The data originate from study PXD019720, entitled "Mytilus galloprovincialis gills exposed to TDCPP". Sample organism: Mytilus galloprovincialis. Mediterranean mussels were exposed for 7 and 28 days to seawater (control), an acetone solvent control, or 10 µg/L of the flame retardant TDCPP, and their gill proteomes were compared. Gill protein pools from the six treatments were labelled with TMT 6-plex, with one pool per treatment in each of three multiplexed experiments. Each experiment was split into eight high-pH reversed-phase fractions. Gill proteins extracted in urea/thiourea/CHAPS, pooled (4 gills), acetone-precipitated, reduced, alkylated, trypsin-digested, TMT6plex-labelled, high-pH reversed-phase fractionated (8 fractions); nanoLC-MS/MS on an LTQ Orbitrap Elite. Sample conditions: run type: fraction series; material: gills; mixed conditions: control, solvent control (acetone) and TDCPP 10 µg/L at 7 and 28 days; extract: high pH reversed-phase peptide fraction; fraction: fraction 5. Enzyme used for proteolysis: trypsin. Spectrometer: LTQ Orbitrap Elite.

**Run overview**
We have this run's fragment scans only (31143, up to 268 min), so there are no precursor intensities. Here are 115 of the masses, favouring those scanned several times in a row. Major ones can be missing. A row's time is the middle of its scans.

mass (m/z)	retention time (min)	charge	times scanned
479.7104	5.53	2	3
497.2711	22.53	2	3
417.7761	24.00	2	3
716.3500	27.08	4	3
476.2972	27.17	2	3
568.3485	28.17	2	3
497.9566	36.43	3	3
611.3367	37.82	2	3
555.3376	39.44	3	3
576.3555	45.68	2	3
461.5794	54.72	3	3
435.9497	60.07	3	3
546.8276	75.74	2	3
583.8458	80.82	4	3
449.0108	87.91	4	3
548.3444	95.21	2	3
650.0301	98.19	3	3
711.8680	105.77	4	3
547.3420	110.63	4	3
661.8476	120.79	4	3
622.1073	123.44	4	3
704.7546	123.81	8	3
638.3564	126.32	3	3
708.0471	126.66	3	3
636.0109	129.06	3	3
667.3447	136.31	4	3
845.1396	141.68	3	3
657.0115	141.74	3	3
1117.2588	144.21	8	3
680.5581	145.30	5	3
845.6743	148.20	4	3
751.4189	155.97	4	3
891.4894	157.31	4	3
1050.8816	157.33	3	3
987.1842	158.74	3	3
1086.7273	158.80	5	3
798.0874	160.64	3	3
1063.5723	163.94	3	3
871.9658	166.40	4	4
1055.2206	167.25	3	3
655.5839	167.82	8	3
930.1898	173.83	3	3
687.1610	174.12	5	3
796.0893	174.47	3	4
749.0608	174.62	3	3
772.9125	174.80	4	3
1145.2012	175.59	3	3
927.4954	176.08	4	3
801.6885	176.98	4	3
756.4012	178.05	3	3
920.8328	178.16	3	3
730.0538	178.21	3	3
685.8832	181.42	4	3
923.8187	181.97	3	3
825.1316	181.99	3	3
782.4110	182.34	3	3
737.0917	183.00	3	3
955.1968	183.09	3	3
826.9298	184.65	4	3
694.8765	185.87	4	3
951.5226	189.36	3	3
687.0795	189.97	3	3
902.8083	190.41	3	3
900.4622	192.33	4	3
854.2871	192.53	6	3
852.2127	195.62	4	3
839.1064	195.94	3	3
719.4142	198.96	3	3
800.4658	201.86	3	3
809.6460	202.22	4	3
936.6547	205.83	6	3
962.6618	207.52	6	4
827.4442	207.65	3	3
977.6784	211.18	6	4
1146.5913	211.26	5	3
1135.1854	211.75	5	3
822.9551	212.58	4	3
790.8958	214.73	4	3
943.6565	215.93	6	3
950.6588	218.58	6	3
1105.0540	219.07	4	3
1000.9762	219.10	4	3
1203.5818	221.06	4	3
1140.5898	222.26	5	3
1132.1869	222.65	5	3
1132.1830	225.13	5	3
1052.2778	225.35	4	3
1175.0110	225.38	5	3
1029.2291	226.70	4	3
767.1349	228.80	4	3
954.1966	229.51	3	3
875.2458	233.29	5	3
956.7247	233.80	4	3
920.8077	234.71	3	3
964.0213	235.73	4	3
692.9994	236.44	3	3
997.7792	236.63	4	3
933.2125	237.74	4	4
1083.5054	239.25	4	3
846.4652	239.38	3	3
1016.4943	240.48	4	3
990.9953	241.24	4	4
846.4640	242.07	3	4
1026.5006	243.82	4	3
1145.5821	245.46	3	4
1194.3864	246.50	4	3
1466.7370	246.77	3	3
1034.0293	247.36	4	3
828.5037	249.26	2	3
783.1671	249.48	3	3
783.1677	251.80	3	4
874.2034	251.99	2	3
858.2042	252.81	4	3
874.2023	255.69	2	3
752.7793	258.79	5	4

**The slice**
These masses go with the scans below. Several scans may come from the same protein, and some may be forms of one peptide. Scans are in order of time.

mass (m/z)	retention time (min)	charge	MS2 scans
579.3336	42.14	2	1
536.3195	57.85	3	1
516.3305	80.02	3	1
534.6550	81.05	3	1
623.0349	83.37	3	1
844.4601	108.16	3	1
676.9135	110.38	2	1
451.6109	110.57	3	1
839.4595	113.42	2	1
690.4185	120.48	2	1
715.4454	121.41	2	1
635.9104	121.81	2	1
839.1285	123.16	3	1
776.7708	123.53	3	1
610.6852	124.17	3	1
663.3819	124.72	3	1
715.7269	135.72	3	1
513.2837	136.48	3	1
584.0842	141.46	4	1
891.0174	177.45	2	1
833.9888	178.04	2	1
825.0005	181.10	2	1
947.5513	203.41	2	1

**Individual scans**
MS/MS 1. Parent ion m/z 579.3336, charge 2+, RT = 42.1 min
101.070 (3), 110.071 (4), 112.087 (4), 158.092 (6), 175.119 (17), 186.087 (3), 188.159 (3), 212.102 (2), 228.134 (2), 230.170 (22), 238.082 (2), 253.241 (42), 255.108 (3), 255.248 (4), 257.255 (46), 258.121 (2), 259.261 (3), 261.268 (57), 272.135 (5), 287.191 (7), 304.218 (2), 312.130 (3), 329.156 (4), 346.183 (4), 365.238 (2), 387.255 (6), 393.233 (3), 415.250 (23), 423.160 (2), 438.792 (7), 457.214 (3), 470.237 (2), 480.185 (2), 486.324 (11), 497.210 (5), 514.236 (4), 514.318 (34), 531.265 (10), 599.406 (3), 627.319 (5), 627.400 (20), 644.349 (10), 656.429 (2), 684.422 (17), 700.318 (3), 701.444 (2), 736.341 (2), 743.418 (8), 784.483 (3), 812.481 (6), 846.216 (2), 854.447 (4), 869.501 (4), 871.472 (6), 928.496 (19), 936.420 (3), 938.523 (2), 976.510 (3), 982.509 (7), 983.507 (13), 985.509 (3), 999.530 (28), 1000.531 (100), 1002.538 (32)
Best hit: [TMT6plex]-GQVLGQGNR, probability 99%
Fragment assignments:
b3+: 514.318
b2+: 415.250
intact tag: 230.170
b4+: 627.400
b5+: 684.422
y1+: 175.119
a3+: 486.324
y6+: 644.349
y5+: 531.265
y7+: 743.418
b1+: 287.191
y8+: 871.472
y1-NH3+: 158.092
b6+: 812.481
a2+: 387.255
y2-NH3+: 272.135
y6-NH3+: 627.319
y5-NH3+: 514.236
b7+: 869.501
imm. R-NH3: 112.087
y3+: 346.183
y8-NH3+: 854.447
y3-NH3+: 329.156
a6+: 784.483
imm. Q: 101.070
y4-NH3+: 457.214
a4+: 599.406
a5+: 656.429

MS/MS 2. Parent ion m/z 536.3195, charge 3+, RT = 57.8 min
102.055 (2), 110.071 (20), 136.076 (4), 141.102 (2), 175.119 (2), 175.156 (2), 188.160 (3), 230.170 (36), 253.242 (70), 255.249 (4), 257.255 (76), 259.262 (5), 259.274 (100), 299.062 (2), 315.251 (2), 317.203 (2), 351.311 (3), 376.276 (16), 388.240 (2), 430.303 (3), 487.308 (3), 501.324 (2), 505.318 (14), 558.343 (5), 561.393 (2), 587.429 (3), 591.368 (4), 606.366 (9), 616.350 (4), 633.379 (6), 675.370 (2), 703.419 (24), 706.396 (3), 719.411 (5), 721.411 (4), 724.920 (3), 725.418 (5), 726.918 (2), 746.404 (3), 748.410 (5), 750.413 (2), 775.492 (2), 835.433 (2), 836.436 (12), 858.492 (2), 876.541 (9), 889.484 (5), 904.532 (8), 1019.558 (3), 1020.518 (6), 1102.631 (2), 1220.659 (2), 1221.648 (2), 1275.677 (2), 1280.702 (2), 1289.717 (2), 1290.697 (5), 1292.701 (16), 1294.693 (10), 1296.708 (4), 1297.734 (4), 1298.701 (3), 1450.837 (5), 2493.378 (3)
Best hit: [TMT6plex]-K[TMT6plex]MGEPTEK[TMT6plex], probability 99%
Fragment assignments:
intact tag: 230.170
y4+: 703.419
y1+: 376.276
y2+: 505.318
a4+: 876.541
y3+: 606.366
b4+: 904.532
y7+: 1020.518
y6+: 889.484
b1+: 587.429
y2-H2O+: 487.308
b3+: 775.492
b6+: 1102.631
imm. E: 102.055
Another precursor seems to contribute: [TMT6plex]-K[TMT6plex]ALEDSQK[TMT6plex] (3+), giving y3+ 591.368, y4+ 706.396, y5+ 835.433, y7+ 1019.558

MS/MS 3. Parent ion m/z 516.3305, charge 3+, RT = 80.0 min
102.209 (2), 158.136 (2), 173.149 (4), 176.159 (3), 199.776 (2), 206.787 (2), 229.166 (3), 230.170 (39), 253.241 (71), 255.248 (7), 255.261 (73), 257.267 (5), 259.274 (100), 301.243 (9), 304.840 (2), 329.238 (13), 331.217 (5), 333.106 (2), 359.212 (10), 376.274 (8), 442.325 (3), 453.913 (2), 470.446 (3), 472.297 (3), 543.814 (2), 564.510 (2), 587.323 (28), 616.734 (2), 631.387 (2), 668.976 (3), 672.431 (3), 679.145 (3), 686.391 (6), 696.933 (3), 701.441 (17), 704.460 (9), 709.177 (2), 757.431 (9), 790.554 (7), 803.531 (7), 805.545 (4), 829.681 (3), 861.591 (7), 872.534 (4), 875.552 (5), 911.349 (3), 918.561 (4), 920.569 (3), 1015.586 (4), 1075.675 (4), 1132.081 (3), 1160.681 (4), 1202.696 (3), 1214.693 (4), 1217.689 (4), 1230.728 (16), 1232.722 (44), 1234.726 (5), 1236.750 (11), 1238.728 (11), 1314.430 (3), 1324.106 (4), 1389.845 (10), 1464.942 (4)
Best hit: [TMT6plex]-EIDVAGK[TMT6plex]K[TMT6plex], probability 90%
Fragment assignments:
intact tag: 230.170
b3+: 587.323
b1+: 359.212
b5+: 757.431
y1+: 376.274
y4+: 861.591
y3+: 790.554
b4+: 686.391
a1+: 331.217
b2+: 472.297

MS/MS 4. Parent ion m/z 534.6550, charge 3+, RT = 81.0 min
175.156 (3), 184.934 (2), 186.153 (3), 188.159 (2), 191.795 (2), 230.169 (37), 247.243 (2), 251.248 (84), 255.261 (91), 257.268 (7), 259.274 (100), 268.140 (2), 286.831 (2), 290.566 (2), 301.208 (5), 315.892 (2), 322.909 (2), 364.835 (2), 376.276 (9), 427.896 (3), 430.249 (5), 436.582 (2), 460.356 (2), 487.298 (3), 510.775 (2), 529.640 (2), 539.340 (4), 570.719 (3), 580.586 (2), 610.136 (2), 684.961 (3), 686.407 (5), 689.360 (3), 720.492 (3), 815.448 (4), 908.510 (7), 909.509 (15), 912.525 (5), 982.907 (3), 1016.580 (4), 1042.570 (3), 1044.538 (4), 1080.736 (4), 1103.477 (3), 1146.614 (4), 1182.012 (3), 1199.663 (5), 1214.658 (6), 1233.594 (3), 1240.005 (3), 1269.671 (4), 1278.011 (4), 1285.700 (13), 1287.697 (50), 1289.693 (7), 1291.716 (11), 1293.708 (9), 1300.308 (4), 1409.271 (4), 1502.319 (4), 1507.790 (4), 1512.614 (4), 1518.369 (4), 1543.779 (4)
Best hit: [TMT6plex]-AEK[TMT6plex]EFYK[TMT6plex], probability 90%
Fragment assignments:
intact tag: 230.169
y1+: 376.276
y3+: 686.407
b1+: 301.208
b2+: 430.249
y4+: 815.448
y2+: 539.340

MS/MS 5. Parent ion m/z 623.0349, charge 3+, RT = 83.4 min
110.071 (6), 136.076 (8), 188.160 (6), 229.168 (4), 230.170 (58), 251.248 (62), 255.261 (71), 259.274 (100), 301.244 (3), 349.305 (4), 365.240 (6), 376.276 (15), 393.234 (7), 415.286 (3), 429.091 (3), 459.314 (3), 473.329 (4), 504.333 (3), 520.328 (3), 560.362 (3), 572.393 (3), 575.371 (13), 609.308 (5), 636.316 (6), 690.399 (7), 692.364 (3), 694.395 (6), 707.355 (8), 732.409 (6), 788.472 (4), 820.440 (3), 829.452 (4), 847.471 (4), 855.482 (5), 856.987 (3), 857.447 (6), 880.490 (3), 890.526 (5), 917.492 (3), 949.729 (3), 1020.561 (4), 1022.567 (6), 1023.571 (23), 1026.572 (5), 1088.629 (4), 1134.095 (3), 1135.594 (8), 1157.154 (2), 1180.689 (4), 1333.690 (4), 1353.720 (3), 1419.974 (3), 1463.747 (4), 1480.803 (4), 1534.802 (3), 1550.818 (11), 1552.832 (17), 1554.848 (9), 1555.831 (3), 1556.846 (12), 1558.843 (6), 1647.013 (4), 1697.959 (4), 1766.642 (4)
Best hit: [TMT6plex]-YNEALK[TMT6plex]DAQK[TMT6plex], probability 90%
Fragment assignments:
intact tag: 230.170
y1+: 376.276
y3+: 575.371
b4+: 707.355
imm. Y: 136.076
y4+: 690.399
b1+: 393.234
a1+: 365.240
b3+: 636.316
b5+: 820.440
y2+: 504.333

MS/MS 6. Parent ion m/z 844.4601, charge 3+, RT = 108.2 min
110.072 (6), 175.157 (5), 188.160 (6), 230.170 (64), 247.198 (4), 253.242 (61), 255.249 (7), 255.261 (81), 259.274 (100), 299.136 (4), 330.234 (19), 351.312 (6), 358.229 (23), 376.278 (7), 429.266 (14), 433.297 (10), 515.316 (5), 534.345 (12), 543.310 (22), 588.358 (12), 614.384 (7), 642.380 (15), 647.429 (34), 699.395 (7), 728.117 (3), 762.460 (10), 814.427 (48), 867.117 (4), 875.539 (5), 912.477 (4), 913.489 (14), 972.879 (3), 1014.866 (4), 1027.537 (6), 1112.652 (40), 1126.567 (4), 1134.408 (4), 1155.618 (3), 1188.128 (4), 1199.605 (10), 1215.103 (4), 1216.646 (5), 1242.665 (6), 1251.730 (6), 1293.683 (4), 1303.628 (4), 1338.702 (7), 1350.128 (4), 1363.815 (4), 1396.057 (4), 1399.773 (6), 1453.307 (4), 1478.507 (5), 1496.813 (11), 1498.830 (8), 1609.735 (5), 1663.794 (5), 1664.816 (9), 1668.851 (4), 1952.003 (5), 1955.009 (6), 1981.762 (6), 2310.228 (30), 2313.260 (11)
Best hit: [TMT6plex]-QANVGDVNTARPGM[Oxidation]LDLTGK[TMT6plex], probability 98%
Fragment assignments:
intact tag: 230.170
b6+: 814.427
y9-CH4SO+: 1112.652
y4+: 647.429
b1+: 358.229
b3+: 543.310
a1+: 330.234
b4+: 642.380
b2+: 429.266
b7+: 913.489
y3+: 534.345
y5+: 762.460
y2+: 433.297
y1+: 376.278
b11-NH3+: 1338.702
a4+: 614.384
b5+: 699.395
b8+: 1027.537
a3+: 515.316
y6+: 875.539

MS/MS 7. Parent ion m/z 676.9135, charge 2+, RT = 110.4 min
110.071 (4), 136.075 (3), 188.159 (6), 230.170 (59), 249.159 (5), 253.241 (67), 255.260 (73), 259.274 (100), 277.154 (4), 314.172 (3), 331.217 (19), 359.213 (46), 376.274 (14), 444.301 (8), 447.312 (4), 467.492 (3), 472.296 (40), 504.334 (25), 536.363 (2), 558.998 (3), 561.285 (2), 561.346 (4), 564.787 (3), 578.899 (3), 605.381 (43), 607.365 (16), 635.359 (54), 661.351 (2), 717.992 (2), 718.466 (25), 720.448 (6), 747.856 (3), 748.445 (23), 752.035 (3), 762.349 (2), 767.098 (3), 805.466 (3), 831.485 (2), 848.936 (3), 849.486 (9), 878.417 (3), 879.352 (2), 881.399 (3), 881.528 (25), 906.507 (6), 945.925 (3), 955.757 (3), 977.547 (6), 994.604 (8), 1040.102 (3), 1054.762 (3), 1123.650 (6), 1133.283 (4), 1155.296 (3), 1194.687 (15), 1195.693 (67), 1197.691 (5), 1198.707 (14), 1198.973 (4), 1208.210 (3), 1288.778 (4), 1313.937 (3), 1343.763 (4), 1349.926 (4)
Best hit: [TMT6plex]-ELYITGAK[TMT6plex], probability 99%
Fragment assignments:
intact tag: 230.170
b3+: 635.359
b1+: 359.213
y4+: 605.381
b2+: 472.296
y6+: 881.528
y5+: 718.466
y3+: 504.334
b4+: 748.445
a1+: 331.217
a3+: 607.365
y1+: 376.274
b5+: 849.486
y7+: 994.604
a2+: 444.301
b7+: 977.547
b6+: 906.507
a4+: 720.448
internal LY-CO: 249.159
y2+: 447.312
internal LY: 277.154
imm. Y: 136.075
b5-H2O+: 831.485

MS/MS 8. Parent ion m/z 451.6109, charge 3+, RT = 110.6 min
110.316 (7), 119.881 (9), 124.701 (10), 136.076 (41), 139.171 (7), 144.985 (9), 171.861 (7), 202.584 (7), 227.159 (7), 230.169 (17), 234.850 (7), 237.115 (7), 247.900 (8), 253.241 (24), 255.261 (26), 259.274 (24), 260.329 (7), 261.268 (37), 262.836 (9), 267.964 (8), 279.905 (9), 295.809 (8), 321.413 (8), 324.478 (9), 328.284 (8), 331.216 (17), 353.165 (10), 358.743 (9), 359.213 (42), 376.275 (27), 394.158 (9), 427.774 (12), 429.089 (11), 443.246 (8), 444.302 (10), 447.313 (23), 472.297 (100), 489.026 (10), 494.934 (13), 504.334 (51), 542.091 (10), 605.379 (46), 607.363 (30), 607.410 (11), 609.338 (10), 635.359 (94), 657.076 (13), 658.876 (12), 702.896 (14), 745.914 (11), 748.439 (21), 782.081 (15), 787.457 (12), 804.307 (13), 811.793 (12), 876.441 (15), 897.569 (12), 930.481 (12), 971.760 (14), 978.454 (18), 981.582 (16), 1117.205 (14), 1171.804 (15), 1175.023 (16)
The same neutral mass as scan 7, in a different charge state and at about the same time. Recurring here: that scan's b1+, b2+, b3+, b4+, y1+, y2+, y3+ and y4+.
Best hit: [TMT6plex]-ELYITGAK[TMT6plex], probability 99%
Fragment assignments:
b2+: 472.297
b3+: 635.359
y3+: 504.334
y4+: 605.379
b1+: 359.213
imm. Y: 136.076
a3+: 607.363
y1+: 376.275
y2+: 447.313
b4+: 748.439
a1+: 331.216
intact tag: 230.169
a2+: 444.302

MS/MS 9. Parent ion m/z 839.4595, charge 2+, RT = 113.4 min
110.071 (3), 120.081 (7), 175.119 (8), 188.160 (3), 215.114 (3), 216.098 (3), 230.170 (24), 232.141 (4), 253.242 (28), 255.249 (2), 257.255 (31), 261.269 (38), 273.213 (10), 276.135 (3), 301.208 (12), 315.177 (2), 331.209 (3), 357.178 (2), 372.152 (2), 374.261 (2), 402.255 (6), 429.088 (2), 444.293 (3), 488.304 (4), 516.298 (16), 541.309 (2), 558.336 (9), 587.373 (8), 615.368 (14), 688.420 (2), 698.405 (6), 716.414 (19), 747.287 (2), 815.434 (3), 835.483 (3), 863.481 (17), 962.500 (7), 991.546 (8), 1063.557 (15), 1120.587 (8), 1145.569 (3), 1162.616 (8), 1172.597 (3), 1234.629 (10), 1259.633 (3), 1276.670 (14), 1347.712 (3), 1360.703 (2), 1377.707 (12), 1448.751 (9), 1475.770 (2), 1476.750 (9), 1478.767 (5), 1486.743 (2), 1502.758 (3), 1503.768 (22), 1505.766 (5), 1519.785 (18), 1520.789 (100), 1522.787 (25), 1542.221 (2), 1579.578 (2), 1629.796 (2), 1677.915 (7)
Best hit: [TMT6plex]-ATNVTFQENLVGR, probability 99%
Fragment assignments:
intact tag: 230.170
b5+: 716.414
b6+: 863.481
b3+: 516.298
y9+: 1063.557
b4+: 615.368
y11+: 1276.670
b1+: 301.208
y12+: 1377.707
b9+: 1234.629
a1+: 273.213
y5+: 558.336
b8+: 1120.587
y10+: 1162.616
a4+: 587.373
y1+: 175.119
b7+: 991.546
precursor+: 1677.915
imm. F: 120.081
y8+: 962.500
b5-H2O+: 698.405
b2+: 402.255
a3+: 488.304
y2+: 232.141
y2-NH3+: 215.114
y3+: 331.209
y11-NH3+: 1259.633
b10+: 1347.712
y7+: 815.434
y4+: 444.293
a6+: 835.483
a2+: 374.261
y5-NH3+: 541.309
internal ENL: 357.178
internal QEN: 372.152
a5+: 688.420

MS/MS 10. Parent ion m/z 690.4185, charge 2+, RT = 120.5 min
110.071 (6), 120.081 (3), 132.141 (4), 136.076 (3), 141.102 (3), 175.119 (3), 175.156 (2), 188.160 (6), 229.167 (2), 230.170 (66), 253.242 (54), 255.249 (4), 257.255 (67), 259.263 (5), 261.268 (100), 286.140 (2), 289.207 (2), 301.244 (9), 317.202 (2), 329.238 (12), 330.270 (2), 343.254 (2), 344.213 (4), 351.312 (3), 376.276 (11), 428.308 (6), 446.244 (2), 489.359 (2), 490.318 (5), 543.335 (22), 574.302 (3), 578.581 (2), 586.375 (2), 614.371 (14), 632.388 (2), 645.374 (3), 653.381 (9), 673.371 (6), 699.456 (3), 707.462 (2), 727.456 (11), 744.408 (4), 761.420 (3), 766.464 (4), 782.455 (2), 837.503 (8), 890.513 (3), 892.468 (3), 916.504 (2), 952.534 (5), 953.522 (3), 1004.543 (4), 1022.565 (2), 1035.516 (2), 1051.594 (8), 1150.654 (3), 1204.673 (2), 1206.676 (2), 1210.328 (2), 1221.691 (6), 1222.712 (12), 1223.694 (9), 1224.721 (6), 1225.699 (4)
Best hit: [TMT6plex]-VVDALYNK[TMT6plex], probability 99%
Fragment assignments:
intact tag: 230.170
b3+: 543.335
b4+: 614.371
b1+: 329.238
y1+: 376.276
b5+: 727.456
a1+: 301.244
y3+: 653.381
y7+: 1051.594
y5+: 837.503
b2+: 428.308
y2+: 490.318
y6+: 952.534
y4+: 766.464
imm. Y: 136.076
b6+: 890.513
a5+: 699.456
a4+: 586.375
internal VDA: 286.140

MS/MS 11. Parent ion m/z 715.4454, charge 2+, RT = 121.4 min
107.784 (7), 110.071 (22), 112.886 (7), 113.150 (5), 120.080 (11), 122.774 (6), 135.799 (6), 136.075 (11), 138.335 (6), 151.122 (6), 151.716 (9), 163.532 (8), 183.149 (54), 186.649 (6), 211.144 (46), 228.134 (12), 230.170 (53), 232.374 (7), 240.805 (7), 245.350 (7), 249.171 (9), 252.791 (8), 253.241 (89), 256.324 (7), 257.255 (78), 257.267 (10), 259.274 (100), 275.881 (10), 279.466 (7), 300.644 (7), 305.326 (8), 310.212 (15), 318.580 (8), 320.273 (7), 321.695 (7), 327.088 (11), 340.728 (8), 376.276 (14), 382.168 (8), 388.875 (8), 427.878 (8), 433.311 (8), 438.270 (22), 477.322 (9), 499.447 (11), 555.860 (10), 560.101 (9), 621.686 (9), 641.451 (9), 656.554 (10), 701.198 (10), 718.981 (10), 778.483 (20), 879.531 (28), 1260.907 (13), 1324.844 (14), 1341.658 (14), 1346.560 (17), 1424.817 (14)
Best hit: PIVQITTSLTK[TMT6plex], probability 99%
Fragment assignments:
a2+: 183.149
intact tag: 230.170
b2+: 211.144
y6+: 879.531
b4+: 438.270
y5+: 778.483
b3+: 310.212
y1+: 376.276
y2+: 477.322

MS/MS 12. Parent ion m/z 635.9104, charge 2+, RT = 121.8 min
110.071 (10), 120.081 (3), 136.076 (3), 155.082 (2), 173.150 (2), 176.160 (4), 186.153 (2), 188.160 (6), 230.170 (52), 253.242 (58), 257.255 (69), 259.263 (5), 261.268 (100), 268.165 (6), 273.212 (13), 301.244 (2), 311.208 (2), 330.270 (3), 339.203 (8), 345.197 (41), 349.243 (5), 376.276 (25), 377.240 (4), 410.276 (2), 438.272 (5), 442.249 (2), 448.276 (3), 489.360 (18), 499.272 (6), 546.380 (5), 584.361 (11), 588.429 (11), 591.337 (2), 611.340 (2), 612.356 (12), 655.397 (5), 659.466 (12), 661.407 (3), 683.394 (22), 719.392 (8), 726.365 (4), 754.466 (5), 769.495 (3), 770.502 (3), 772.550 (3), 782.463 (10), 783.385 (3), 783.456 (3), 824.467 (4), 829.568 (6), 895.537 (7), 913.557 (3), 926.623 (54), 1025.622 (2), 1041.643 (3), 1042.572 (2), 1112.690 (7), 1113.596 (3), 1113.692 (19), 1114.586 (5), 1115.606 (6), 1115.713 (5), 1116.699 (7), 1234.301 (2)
Best hit: [TMT6plex]-DPGLAVLK[TMT6plex], probability 99%
Fragment assignments:
y7+: 926.623
intact tag: 230.170
b1+: 345.197
y1+: 376.276
b5+: 683.394
y2+: 489.360
y4+: 659.466
b4+: 612.356
y3+: 588.429
a4+: 584.361
b6+: 782.463
internal PGLA: 339.203
b7+: 895.537
b3+: 499.272
internal PGL: 268.165
y6+: 829.568
a6+: 754.466
a5+: 655.397
internal PGLAV: 438.272
y5+: 772.550
b2+: 442.249

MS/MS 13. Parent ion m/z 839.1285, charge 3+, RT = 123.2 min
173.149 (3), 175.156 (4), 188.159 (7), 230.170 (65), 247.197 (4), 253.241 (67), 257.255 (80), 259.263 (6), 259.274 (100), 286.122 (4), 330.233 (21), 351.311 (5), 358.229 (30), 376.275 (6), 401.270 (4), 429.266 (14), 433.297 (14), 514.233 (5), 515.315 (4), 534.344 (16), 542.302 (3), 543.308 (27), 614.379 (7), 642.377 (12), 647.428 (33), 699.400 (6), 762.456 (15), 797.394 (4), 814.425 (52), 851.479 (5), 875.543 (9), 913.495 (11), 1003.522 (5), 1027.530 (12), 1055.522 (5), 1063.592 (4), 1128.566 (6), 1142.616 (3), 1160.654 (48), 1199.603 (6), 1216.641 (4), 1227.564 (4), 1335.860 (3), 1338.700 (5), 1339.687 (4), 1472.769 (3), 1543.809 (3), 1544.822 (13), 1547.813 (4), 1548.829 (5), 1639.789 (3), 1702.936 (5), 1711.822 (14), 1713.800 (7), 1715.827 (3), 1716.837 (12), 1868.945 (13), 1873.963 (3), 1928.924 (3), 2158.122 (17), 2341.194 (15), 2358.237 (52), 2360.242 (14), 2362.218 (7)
Against scan 6, this peptide measures about 15.99 Da lighter. The peaks in common include scan 6's b7+, b8+, y1+, y2+, y3+, y4+, y5+ and y6+.
Best hit: [TMT6plex]-QANVGDVNTARPGMLDLTGK[TMT6plex], probability 99%
Fragment assignments:
intact tag: 230.170
b6+: 814.425
y9+: 1160.654
y4+: 647.428
b1+: 358.229
b3+: 543.308
a1+: 330.233
y3+: 534.344
y5+: 762.456
y2+: 433.297
b2+: 429.266
b16+: 1868.945
b8+: 1027.530
b4+: 642.377
b7+: 913.495
y6+: 875.543
a4+: 614.379
b5+: 699.400
y1+: 376.275
b11-NH3+: 1338.700
internal PGMLD: 514.233
y14++: 851.479
a3+: 515.315
y8+: 1063.592
internal PGM: 286.122
a2+: 401.270
b6-NH3+: 797.394

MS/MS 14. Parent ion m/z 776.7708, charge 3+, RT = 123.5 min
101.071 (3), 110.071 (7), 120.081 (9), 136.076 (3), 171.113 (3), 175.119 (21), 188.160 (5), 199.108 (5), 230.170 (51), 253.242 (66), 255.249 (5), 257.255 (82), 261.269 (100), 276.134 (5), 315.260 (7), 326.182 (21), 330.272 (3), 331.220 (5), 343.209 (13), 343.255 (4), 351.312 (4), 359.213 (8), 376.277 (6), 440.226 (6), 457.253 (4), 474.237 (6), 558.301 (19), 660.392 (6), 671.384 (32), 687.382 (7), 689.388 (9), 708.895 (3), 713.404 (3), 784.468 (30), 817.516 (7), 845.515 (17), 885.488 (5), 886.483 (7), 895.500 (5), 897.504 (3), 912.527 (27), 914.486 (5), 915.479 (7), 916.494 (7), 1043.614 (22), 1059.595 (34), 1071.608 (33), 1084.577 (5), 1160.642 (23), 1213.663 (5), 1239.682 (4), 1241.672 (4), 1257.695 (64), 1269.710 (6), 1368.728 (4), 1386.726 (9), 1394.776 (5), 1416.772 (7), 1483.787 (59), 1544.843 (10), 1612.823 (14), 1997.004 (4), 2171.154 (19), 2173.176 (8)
Best hit: [TMT6plex]-EK[TMT6plex]EPEPTFQILTNPAR, probability 99%
Fragment assignments:
y11+: 1257.695
y13+: 1483.787
intact tag: 230.170
y9+: 1059.595
b5+: 1071.608
y6+: 671.384
y7+: 784.468
y8+: 912.527
y10+: 1160.642
a5+: 1043.614
y1+: 175.119
y3-NH3+: 326.182
y5+: 558.301
b3+: 845.515
y14+: 1612.823
y3+: 343.209
b9+: 1544.843
y12+: 1386.726
imm. F: 120.081
b1+: 359.213
a3+: 817.516
b8+: 1416.772
y4-NH3+: 440.226
internal PTFQ: 474.237
b7+: 1269.710
y8-NH3+: 895.500
internal FQ: 276.134
internal PT: 199.108
a1+: 331.220
y4+: 457.253
y12-H2O+: 1368.728
y11-H2O+: 1239.682
imm. Q: 101.071
b8++: 708.895
internal K[TMT6plex]EPE: 713.404
internal PT-CO: 171.113

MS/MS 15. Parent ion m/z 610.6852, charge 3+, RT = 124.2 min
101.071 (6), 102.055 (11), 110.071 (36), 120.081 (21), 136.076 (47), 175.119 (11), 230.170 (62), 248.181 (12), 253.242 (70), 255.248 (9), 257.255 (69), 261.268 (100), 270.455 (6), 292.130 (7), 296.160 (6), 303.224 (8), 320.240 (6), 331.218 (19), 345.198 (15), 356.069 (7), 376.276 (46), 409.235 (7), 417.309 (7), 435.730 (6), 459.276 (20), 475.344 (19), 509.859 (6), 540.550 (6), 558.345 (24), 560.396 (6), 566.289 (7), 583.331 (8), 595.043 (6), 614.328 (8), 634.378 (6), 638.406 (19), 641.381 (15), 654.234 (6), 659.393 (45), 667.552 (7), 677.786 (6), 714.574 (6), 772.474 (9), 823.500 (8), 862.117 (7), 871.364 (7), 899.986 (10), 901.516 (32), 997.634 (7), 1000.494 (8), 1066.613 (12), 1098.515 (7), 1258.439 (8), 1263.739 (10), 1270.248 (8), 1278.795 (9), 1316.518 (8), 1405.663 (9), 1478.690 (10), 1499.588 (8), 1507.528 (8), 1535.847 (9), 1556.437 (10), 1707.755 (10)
Best hit: [TMT6plex]-TQVTIEYQYVK[TMT6plex], probability 99%
Fragment assignments:
intact tag: 230.170
imm. Y: 136.076
y1+: 376.276
b4+: 659.393
b6+: 901.516
b3+: 558.345
b2+: 459.276
b1+: 331.218
y3+: 638.406
y2+: 475.344
b4-H2O+: 641.381
imm. E: 102.055
b5+: 772.474
a1+: 303.224
imm. Q: 101.071

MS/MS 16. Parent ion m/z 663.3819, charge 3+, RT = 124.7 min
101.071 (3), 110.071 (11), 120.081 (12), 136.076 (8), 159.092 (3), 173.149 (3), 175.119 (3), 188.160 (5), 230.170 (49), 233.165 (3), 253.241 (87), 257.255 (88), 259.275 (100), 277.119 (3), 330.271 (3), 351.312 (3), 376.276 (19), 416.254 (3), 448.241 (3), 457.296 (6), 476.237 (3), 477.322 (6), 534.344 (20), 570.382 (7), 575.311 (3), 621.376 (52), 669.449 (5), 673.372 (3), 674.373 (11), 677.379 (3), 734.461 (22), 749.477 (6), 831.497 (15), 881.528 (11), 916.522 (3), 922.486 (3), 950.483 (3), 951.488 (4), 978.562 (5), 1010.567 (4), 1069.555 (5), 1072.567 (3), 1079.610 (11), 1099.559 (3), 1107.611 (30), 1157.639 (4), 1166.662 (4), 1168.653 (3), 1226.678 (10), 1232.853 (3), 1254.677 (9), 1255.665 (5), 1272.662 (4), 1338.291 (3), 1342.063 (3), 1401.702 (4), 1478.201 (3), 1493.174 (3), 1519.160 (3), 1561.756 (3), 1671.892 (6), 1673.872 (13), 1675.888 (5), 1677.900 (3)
Best hit: [TMT6plex]-K[TMT6plex]EDFEFISGTK[TMT6plex], probability 99%
Fragment assignments:
y4+: 621.376
intact tag: 230.170
b5+: 1107.611
y5+: 734.461
y3+: 534.344
y1+: 376.276
b3+: 831.497
imm. F: 120.081
a5+: 1079.610
y6+: 881.528
a6+: 1226.678
b6+: 1254.677
y2+: 477.322
b4+: 978.562
y9+: 1272.662
y7+: 1010.567
y8+: 1157.639
y10+: 1401.702
b3++: 416.254

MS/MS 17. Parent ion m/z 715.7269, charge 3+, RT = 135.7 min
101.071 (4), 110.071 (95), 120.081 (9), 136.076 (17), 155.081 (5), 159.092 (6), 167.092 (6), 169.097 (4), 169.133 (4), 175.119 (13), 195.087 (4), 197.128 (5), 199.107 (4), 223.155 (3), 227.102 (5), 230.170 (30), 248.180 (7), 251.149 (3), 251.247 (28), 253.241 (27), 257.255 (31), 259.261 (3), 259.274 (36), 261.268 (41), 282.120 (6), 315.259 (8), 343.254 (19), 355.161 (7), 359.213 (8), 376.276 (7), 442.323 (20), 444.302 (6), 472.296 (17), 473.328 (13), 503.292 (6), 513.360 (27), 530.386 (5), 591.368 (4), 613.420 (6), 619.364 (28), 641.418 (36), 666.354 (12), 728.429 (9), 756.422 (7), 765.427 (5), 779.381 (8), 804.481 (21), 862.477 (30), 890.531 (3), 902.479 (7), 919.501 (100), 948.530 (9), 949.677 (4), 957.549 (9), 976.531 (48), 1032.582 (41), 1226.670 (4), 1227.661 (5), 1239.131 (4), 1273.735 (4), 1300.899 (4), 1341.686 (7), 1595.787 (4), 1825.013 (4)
Best hit: [TMT6plex]-IVAQYN[Deamidated]GHLGPVYSLQR, probability 85%
Fragment assignments:
b6+: 919.501
imm. H: 110.071
b7+: 976.531
y9+: 1032.582
b4+: 641.418
y7+: 862.477
intact tag: 230.170
b3+: 513.360
b5+: 804.481
b2+: 442.323
b1+: 343.254
imm. Y: 136.076
y1+: 175.119
y5+: 666.354
a7+: 948.530
a1+: 315.259
b6-NH3+: 902.479
y12+: 1341.686
internal GH-CO: 167.092
a4+: 613.420
y4+: 503.292
y6+: 765.427
internal GP: 155.081
internal PV: 197.128
imm. Q: 101.071
internal GH: 195.087
b9+: 1226.670
internal PV-CO: 169.133
internal HL-CO: 223.155
internal HL: 251.149

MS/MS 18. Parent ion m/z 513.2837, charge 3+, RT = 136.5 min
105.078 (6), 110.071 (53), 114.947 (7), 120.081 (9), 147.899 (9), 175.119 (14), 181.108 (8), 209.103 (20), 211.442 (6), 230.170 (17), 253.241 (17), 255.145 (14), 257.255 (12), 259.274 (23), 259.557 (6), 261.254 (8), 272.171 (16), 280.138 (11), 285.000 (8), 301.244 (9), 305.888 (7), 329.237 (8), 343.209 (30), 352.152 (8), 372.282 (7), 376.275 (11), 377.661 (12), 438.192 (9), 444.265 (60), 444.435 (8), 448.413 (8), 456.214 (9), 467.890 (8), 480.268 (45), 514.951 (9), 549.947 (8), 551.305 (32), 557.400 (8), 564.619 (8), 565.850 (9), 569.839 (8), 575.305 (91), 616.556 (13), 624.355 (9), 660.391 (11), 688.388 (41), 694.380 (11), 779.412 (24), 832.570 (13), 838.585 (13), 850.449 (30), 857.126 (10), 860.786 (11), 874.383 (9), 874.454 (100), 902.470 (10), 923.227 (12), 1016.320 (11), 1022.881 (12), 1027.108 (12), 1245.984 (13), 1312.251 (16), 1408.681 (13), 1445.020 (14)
Best hit: [TMT6plex]-VDMLADIAHAPR, probability 99%
Fragment assignments:
b6+: 874.454
b3+: 575.305
b2+: 444.265
imm. H: 110.071
y4+: 480.268
b4+: 688.388
y5+: 551.305
y3+: 343.209
y8+: 850.449
y7+: 779.412
internal AH: 209.103
intact tag: 230.170
y2+: 272.171
y2-NH3+: 255.145
y1+: 175.119
internal AHA: 280.138
a4+: 660.391
a1+: 301.244
internal AH-CO: 181.108
b1+: 329.237

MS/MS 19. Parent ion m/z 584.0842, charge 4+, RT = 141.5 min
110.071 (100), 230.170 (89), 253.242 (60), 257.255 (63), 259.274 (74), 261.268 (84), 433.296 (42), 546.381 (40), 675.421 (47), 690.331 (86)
Best hit: [TMT6plex]-MVDDVFDK[TMT6plex]HIEIGK[TMT6plex], probability 90%
Fragment assignments:
imm. H: 110.071
intact tag: 230.170
b4+: 690.331
y4+: 675.421
y2+: 433.296
y3+: 546.381

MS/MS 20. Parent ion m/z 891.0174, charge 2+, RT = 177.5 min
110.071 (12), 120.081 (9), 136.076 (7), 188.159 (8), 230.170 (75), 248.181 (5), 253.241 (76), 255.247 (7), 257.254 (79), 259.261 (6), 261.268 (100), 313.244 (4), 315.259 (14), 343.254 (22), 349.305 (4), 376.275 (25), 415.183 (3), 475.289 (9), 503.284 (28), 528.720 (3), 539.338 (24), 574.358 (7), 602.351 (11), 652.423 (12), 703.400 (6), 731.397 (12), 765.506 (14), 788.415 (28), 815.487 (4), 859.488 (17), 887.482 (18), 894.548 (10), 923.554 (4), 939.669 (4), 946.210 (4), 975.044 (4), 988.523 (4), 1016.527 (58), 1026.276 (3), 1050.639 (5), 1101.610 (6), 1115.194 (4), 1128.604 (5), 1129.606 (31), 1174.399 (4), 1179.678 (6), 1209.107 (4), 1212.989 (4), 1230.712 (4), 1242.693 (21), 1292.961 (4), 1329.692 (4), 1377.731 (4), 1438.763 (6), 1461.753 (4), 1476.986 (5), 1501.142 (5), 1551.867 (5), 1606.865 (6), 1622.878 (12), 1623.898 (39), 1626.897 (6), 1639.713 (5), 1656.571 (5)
Best hit: [TMT6plex]-LC[Carbamidomethyl]VEGVELLYK[TMT6plex], probability 99%
Fragment assignments:
intact tag: 230.170
b7+: 1016.527
b8+: 1129.606
b2+: 503.284
b5+: 788.415
y1+: 376.275
y2+: 539.338
b1+: 343.254
b9+: 1242.693
b6+: 887.482
a6+: 859.488
a1+: 315.259
y4+: 765.506
y3+: 652.423
b4+: 731.397
b3+: 602.351
y5+: 894.548
a2+: 475.289
imm. Y: 136.076
a3+: 574.358
a8+: 1101.610
y8+: 1179.678
a4+: 703.400
y7+: 1050.639
internal EGVE: 415.183

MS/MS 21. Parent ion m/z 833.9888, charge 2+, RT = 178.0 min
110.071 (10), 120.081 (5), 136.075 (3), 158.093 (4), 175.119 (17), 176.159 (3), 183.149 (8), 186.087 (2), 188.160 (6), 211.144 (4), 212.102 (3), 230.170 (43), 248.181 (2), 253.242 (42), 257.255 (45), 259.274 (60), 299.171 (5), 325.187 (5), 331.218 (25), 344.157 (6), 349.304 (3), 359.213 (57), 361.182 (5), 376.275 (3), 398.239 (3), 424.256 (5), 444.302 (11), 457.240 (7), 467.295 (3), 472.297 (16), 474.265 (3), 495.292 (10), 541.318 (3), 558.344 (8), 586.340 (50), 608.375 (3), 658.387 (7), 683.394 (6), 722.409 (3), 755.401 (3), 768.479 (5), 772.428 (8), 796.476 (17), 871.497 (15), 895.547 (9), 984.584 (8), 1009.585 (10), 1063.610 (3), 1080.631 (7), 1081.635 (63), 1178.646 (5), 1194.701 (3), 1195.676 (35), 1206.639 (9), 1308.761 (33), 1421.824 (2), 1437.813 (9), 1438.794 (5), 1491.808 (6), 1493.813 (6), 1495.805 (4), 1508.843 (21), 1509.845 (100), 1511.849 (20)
Best hit: [TMT6plex]-EINPIVNAIIGER, probability 99%
Fragment assignments:
y10+: 1081.635
b1+: 359.213
b3+: 586.340
intact tag: 230.170
y11+: 1195.676
y12+: 1308.761
a1+: 331.218
b5+: 796.476
y1+: 175.119
b2+: 472.297
y8+: 871.497
a2+: 444.302
b7+: 1009.585
internal PIVNA: 495.292
b6+: 895.547
y7+: 772.428
a3+: 558.344
y9+: 984.584
internal PI-CO: 183.149
y6+: 658.387
b8+: 1080.631
y4-NH3+: 457.240
b4+: 683.394
y3-NH3+: 344.157
y3+: 361.182
internal NPIV: 424.256
y11-NH3+: 1178.646
internal INP: 325.187
internal NAI: 299.171
a5+: 768.479
y1-NH3+: 158.093
internal PI: 211.144
internal PIVNAI: 608.375
y7-NH3+: 755.401
internal IVNA: 398.239
y4+: 474.265
y10++: 541.318
internal NP: 212.102
internal NA: 186.087

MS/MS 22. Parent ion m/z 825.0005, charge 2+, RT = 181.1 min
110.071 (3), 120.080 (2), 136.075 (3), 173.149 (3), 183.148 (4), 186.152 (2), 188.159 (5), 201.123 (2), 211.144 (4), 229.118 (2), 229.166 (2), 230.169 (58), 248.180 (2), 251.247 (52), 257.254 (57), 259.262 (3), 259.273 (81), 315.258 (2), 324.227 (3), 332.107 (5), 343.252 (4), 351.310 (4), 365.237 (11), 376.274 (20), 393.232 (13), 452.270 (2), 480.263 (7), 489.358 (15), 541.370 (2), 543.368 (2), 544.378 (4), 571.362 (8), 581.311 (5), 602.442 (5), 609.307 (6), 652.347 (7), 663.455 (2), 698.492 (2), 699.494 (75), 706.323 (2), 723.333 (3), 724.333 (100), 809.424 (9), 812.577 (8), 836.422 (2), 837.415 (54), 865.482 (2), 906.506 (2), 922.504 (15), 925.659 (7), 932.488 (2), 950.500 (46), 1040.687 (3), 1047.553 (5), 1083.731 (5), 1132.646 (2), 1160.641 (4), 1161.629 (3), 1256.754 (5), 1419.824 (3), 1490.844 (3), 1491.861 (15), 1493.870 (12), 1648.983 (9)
Best hit: [TMT6plex]-YSEDLLPLLK[TMT6plex], probability 99%
Fragment assignments:
b4+: 724.333
y4+: 699.494
intact tag: 230.169
b5+: 837.415
b6+: 950.500
y1+: 376.274
y2+: 489.358
a6+: 922.504
b1+: 393.232
a1+: 365.237
a5+: 809.424
precursor+: 1648.983
y5+: 812.577
y6+: 925.659
b2+: 480.263
b3+: 609.307
internal SED: 332.107
y3+: 602.442
a3+: 581.311
b7+: 1047.553
y9+: 1256.754
internal LP-CO: 183.148
b8+: 1160.641
internal LP: 211.144
y7+: 1040.687
internal LLP: 324.227
imm. Y: 136.075
a2+: 452.270
b4-H2O+: 706.323
internal DL-CO: 201.123
b6-H2O+: 932.488
internal DL: 229.118
a8+: 1132.646

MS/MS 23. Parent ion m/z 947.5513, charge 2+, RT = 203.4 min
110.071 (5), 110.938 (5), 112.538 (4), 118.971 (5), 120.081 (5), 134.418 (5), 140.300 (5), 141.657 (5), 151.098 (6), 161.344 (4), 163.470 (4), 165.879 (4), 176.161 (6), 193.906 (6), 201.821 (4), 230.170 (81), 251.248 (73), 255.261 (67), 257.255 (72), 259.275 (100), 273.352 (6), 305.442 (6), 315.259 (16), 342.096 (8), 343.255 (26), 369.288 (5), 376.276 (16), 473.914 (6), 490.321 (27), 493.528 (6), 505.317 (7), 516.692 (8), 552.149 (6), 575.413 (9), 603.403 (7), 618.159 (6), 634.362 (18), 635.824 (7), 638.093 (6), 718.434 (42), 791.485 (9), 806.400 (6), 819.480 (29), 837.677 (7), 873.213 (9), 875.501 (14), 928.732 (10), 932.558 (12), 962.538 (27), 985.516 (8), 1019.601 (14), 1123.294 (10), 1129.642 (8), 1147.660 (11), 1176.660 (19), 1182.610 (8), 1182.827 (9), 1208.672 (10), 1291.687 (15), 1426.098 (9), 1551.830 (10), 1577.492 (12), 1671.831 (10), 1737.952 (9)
Best hit: [TMT6plex]-LFLDTISQIEEK[TMT6plex], probability 99%
Fragment assignments:
intact tag: 230.170
b4+: 718.434
b5+: 819.480
b2+: 490.321
y6+: 962.538
b1+: 343.255
y8+: 1176.660
y3+: 634.362
a1+: 315.259
y1+: 376.276
y9+: 1291.687
y5+: 875.501
b7+: 1019.601
b6+: 932.558
b8+: 1147.660
y11+: 1551.830
a3+: 575.413
a5+: 791.485
b8-H2O+: 1129.642
y2+: 505.317
b3+: 603.403
imm. F: 120.081

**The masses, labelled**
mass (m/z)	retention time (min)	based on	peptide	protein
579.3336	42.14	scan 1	[TMT6plex]-GQVLGQGNR	3'-phosphoadenosine 5'-phosphosulfate synthase (A0A8B6E9E5)
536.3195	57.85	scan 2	[TMT6plex]-K[TMT6plex]MGEPTEK[TMT6plex]	Dynein intermediate chain 2, axonemal (A0A8B6HJV7)
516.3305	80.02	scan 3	[TMT6plex]-EIDVAGK[TMT6plex]K[TMT6plex]	40S ribosomal protein S7 (A0A8B6BS10)
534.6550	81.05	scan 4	[TMT6plex]-AEK[TMT6plex]EFYK[TMT6plex]	Dynein intermediate chain 2, axonemal (A0A8B6HJV7)
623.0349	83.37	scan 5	[TMT6plex]-YNEALK[TMT6plex]DAQK[TMT6plex]	Fatty acid amide hydrolase 2 (A0A8B6C851)
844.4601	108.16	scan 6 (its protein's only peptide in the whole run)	[TMT6plex]-QANVGDVNTARPGM[Oxidation]LDLTGK[TMT6plex]	Diazepam-binding inhibitor (GABA receptor modulator, acyl-CoA-binding protein) (A0A8B6GG94) (rests on one peptide)
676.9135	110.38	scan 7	[TMT6plex]-ELYITGAK[TMT6plex]	40S ribosomal protein S7 (A0A8B6BS10)
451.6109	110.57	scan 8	[TMT6plex]-ELYITGAK[TMT6plex]	40S ribosomal protein S7 (A0A8B6BS10)
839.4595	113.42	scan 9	[TMT6plex]-ATNVTFQENLVGR	3'-phosphoadenosine 5'-phosphosulfate synthase (A0A8B6E9E5)
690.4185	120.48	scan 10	[TMT6plex]-VVDALYNK[TMT6plex]	26S proteasome regulatory subunit N6 (A0A8B6CCJ8)
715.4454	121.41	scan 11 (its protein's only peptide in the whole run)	PIVQITTSLTK[TMT6plex]	D-dopachrome decarboxylase (A0A410GSX6) (rests on one peptide)
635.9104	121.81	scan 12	[TMT6plex]-DPGLAVLK[TMT6plex]	Translation initiation factor 4G (A0A8B6CJK6)
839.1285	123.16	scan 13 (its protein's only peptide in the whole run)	[TMT6plex]-QANVGDVNTARPGMLDLTGK[TMT6plex]	Diazepam-binding inhibitor (GABA receptor modulator, acyl-CoA-binding protein) (A0A8B6GG94) (rests on one peptide)
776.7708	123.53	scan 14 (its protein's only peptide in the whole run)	[TMT6plex]-EK[TMT6plex]EPEPTFQILTNPAR	26S proteasome regulatory subunit N2 (A0A8B6GSK5) (rests on one peptide)
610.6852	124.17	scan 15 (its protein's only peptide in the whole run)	[TMT6plex]-TQVTIEYQYVK[TMT6plex]	S-adenosylmethionine synthase (A0A8B6BFG4) (rests on one peptide)
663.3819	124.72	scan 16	[TMT6plex]-K[TMT6plex]EDFEFISGTK[TMT6plex]	3'-phosphoadenosine 5'-phosphosulfate synthase (A0A8B6E9E5)
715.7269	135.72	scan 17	[TMT6plex]-IVAQYN[Deamidated]GHLGPVYSLQR	Dynein intermediate chain 2, axonemal (A0A8B6HJV7)
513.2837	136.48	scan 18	[TMT6plex]-VDMLADIAHAPR	CCR4-NOT transcription complex subunit 1 (A0A140D2R8)
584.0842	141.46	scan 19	[TMT6plex]-MVDDVFDK[TMT6plex]HIEIGK[TMT6plex]	a variant or close relative of Translation initiation factor 4G (A0A8B6CJK6)
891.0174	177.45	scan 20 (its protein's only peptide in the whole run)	[TMT6plex]-LC[Carbamidomethyl]VEGVELLYK[TMT6plex]	L-2-hydroxyglutarate dehydrogenase, mitochondrial (A0A8B6CIF1) (rests on one peptide)
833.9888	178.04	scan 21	[TMT6plex]-EINPIVNAIIGER	Fatty acid amide hydrolase 2 (A0A8B6C851)
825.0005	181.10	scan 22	[TMT6plex]-YSEDLLPLLK[TMT6plex]	Fatty acid amide hydrolase 2 (A0A8B6C851)
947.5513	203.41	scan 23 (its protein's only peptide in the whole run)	[TMT6plex]-LFLDTISQIEEK[TMT6plex]	Nocturnin (A0A8B6D3C4) (rests on one peptide)

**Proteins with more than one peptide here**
- Scans 1, 9 and 16: 3 peptides of 3'-phosphoadenosine 5'-phosphosulfate synthase (MGAL_10B045883, A0A8B6E9E5). These scans cover residues 14-26, 30-38 and 568-578 of its 612 residues.
- Scans 2, 4 and 17: 3 peptides of Dynein intermediate chain 2, axonemal (MGAL_10B003073, A0A8B6HJV7). These scans cover residues 295-302, 355-371 and 551-557 of its 614 residues.
- Scans 3, 7 and 8: 2 peptides of 40S ribosomal protein S7 (MGAL_10B002301, A0A8B6BS10). These scans cover residues 42-57 of its 193 residues.
- Scans 5, 21 and 22: 3 peptides of Fatty acid amide hydrolase 2 (MGAL_10B065968, A0A8B6C851). These scans cover residues 85-107 and 280-289 of its 532 residues.
- Scans 12 and 19: 2 peptides of Translation initiation factor 4G (MGAL_10B057289, A0A8B6CJK6) or of its close relatives.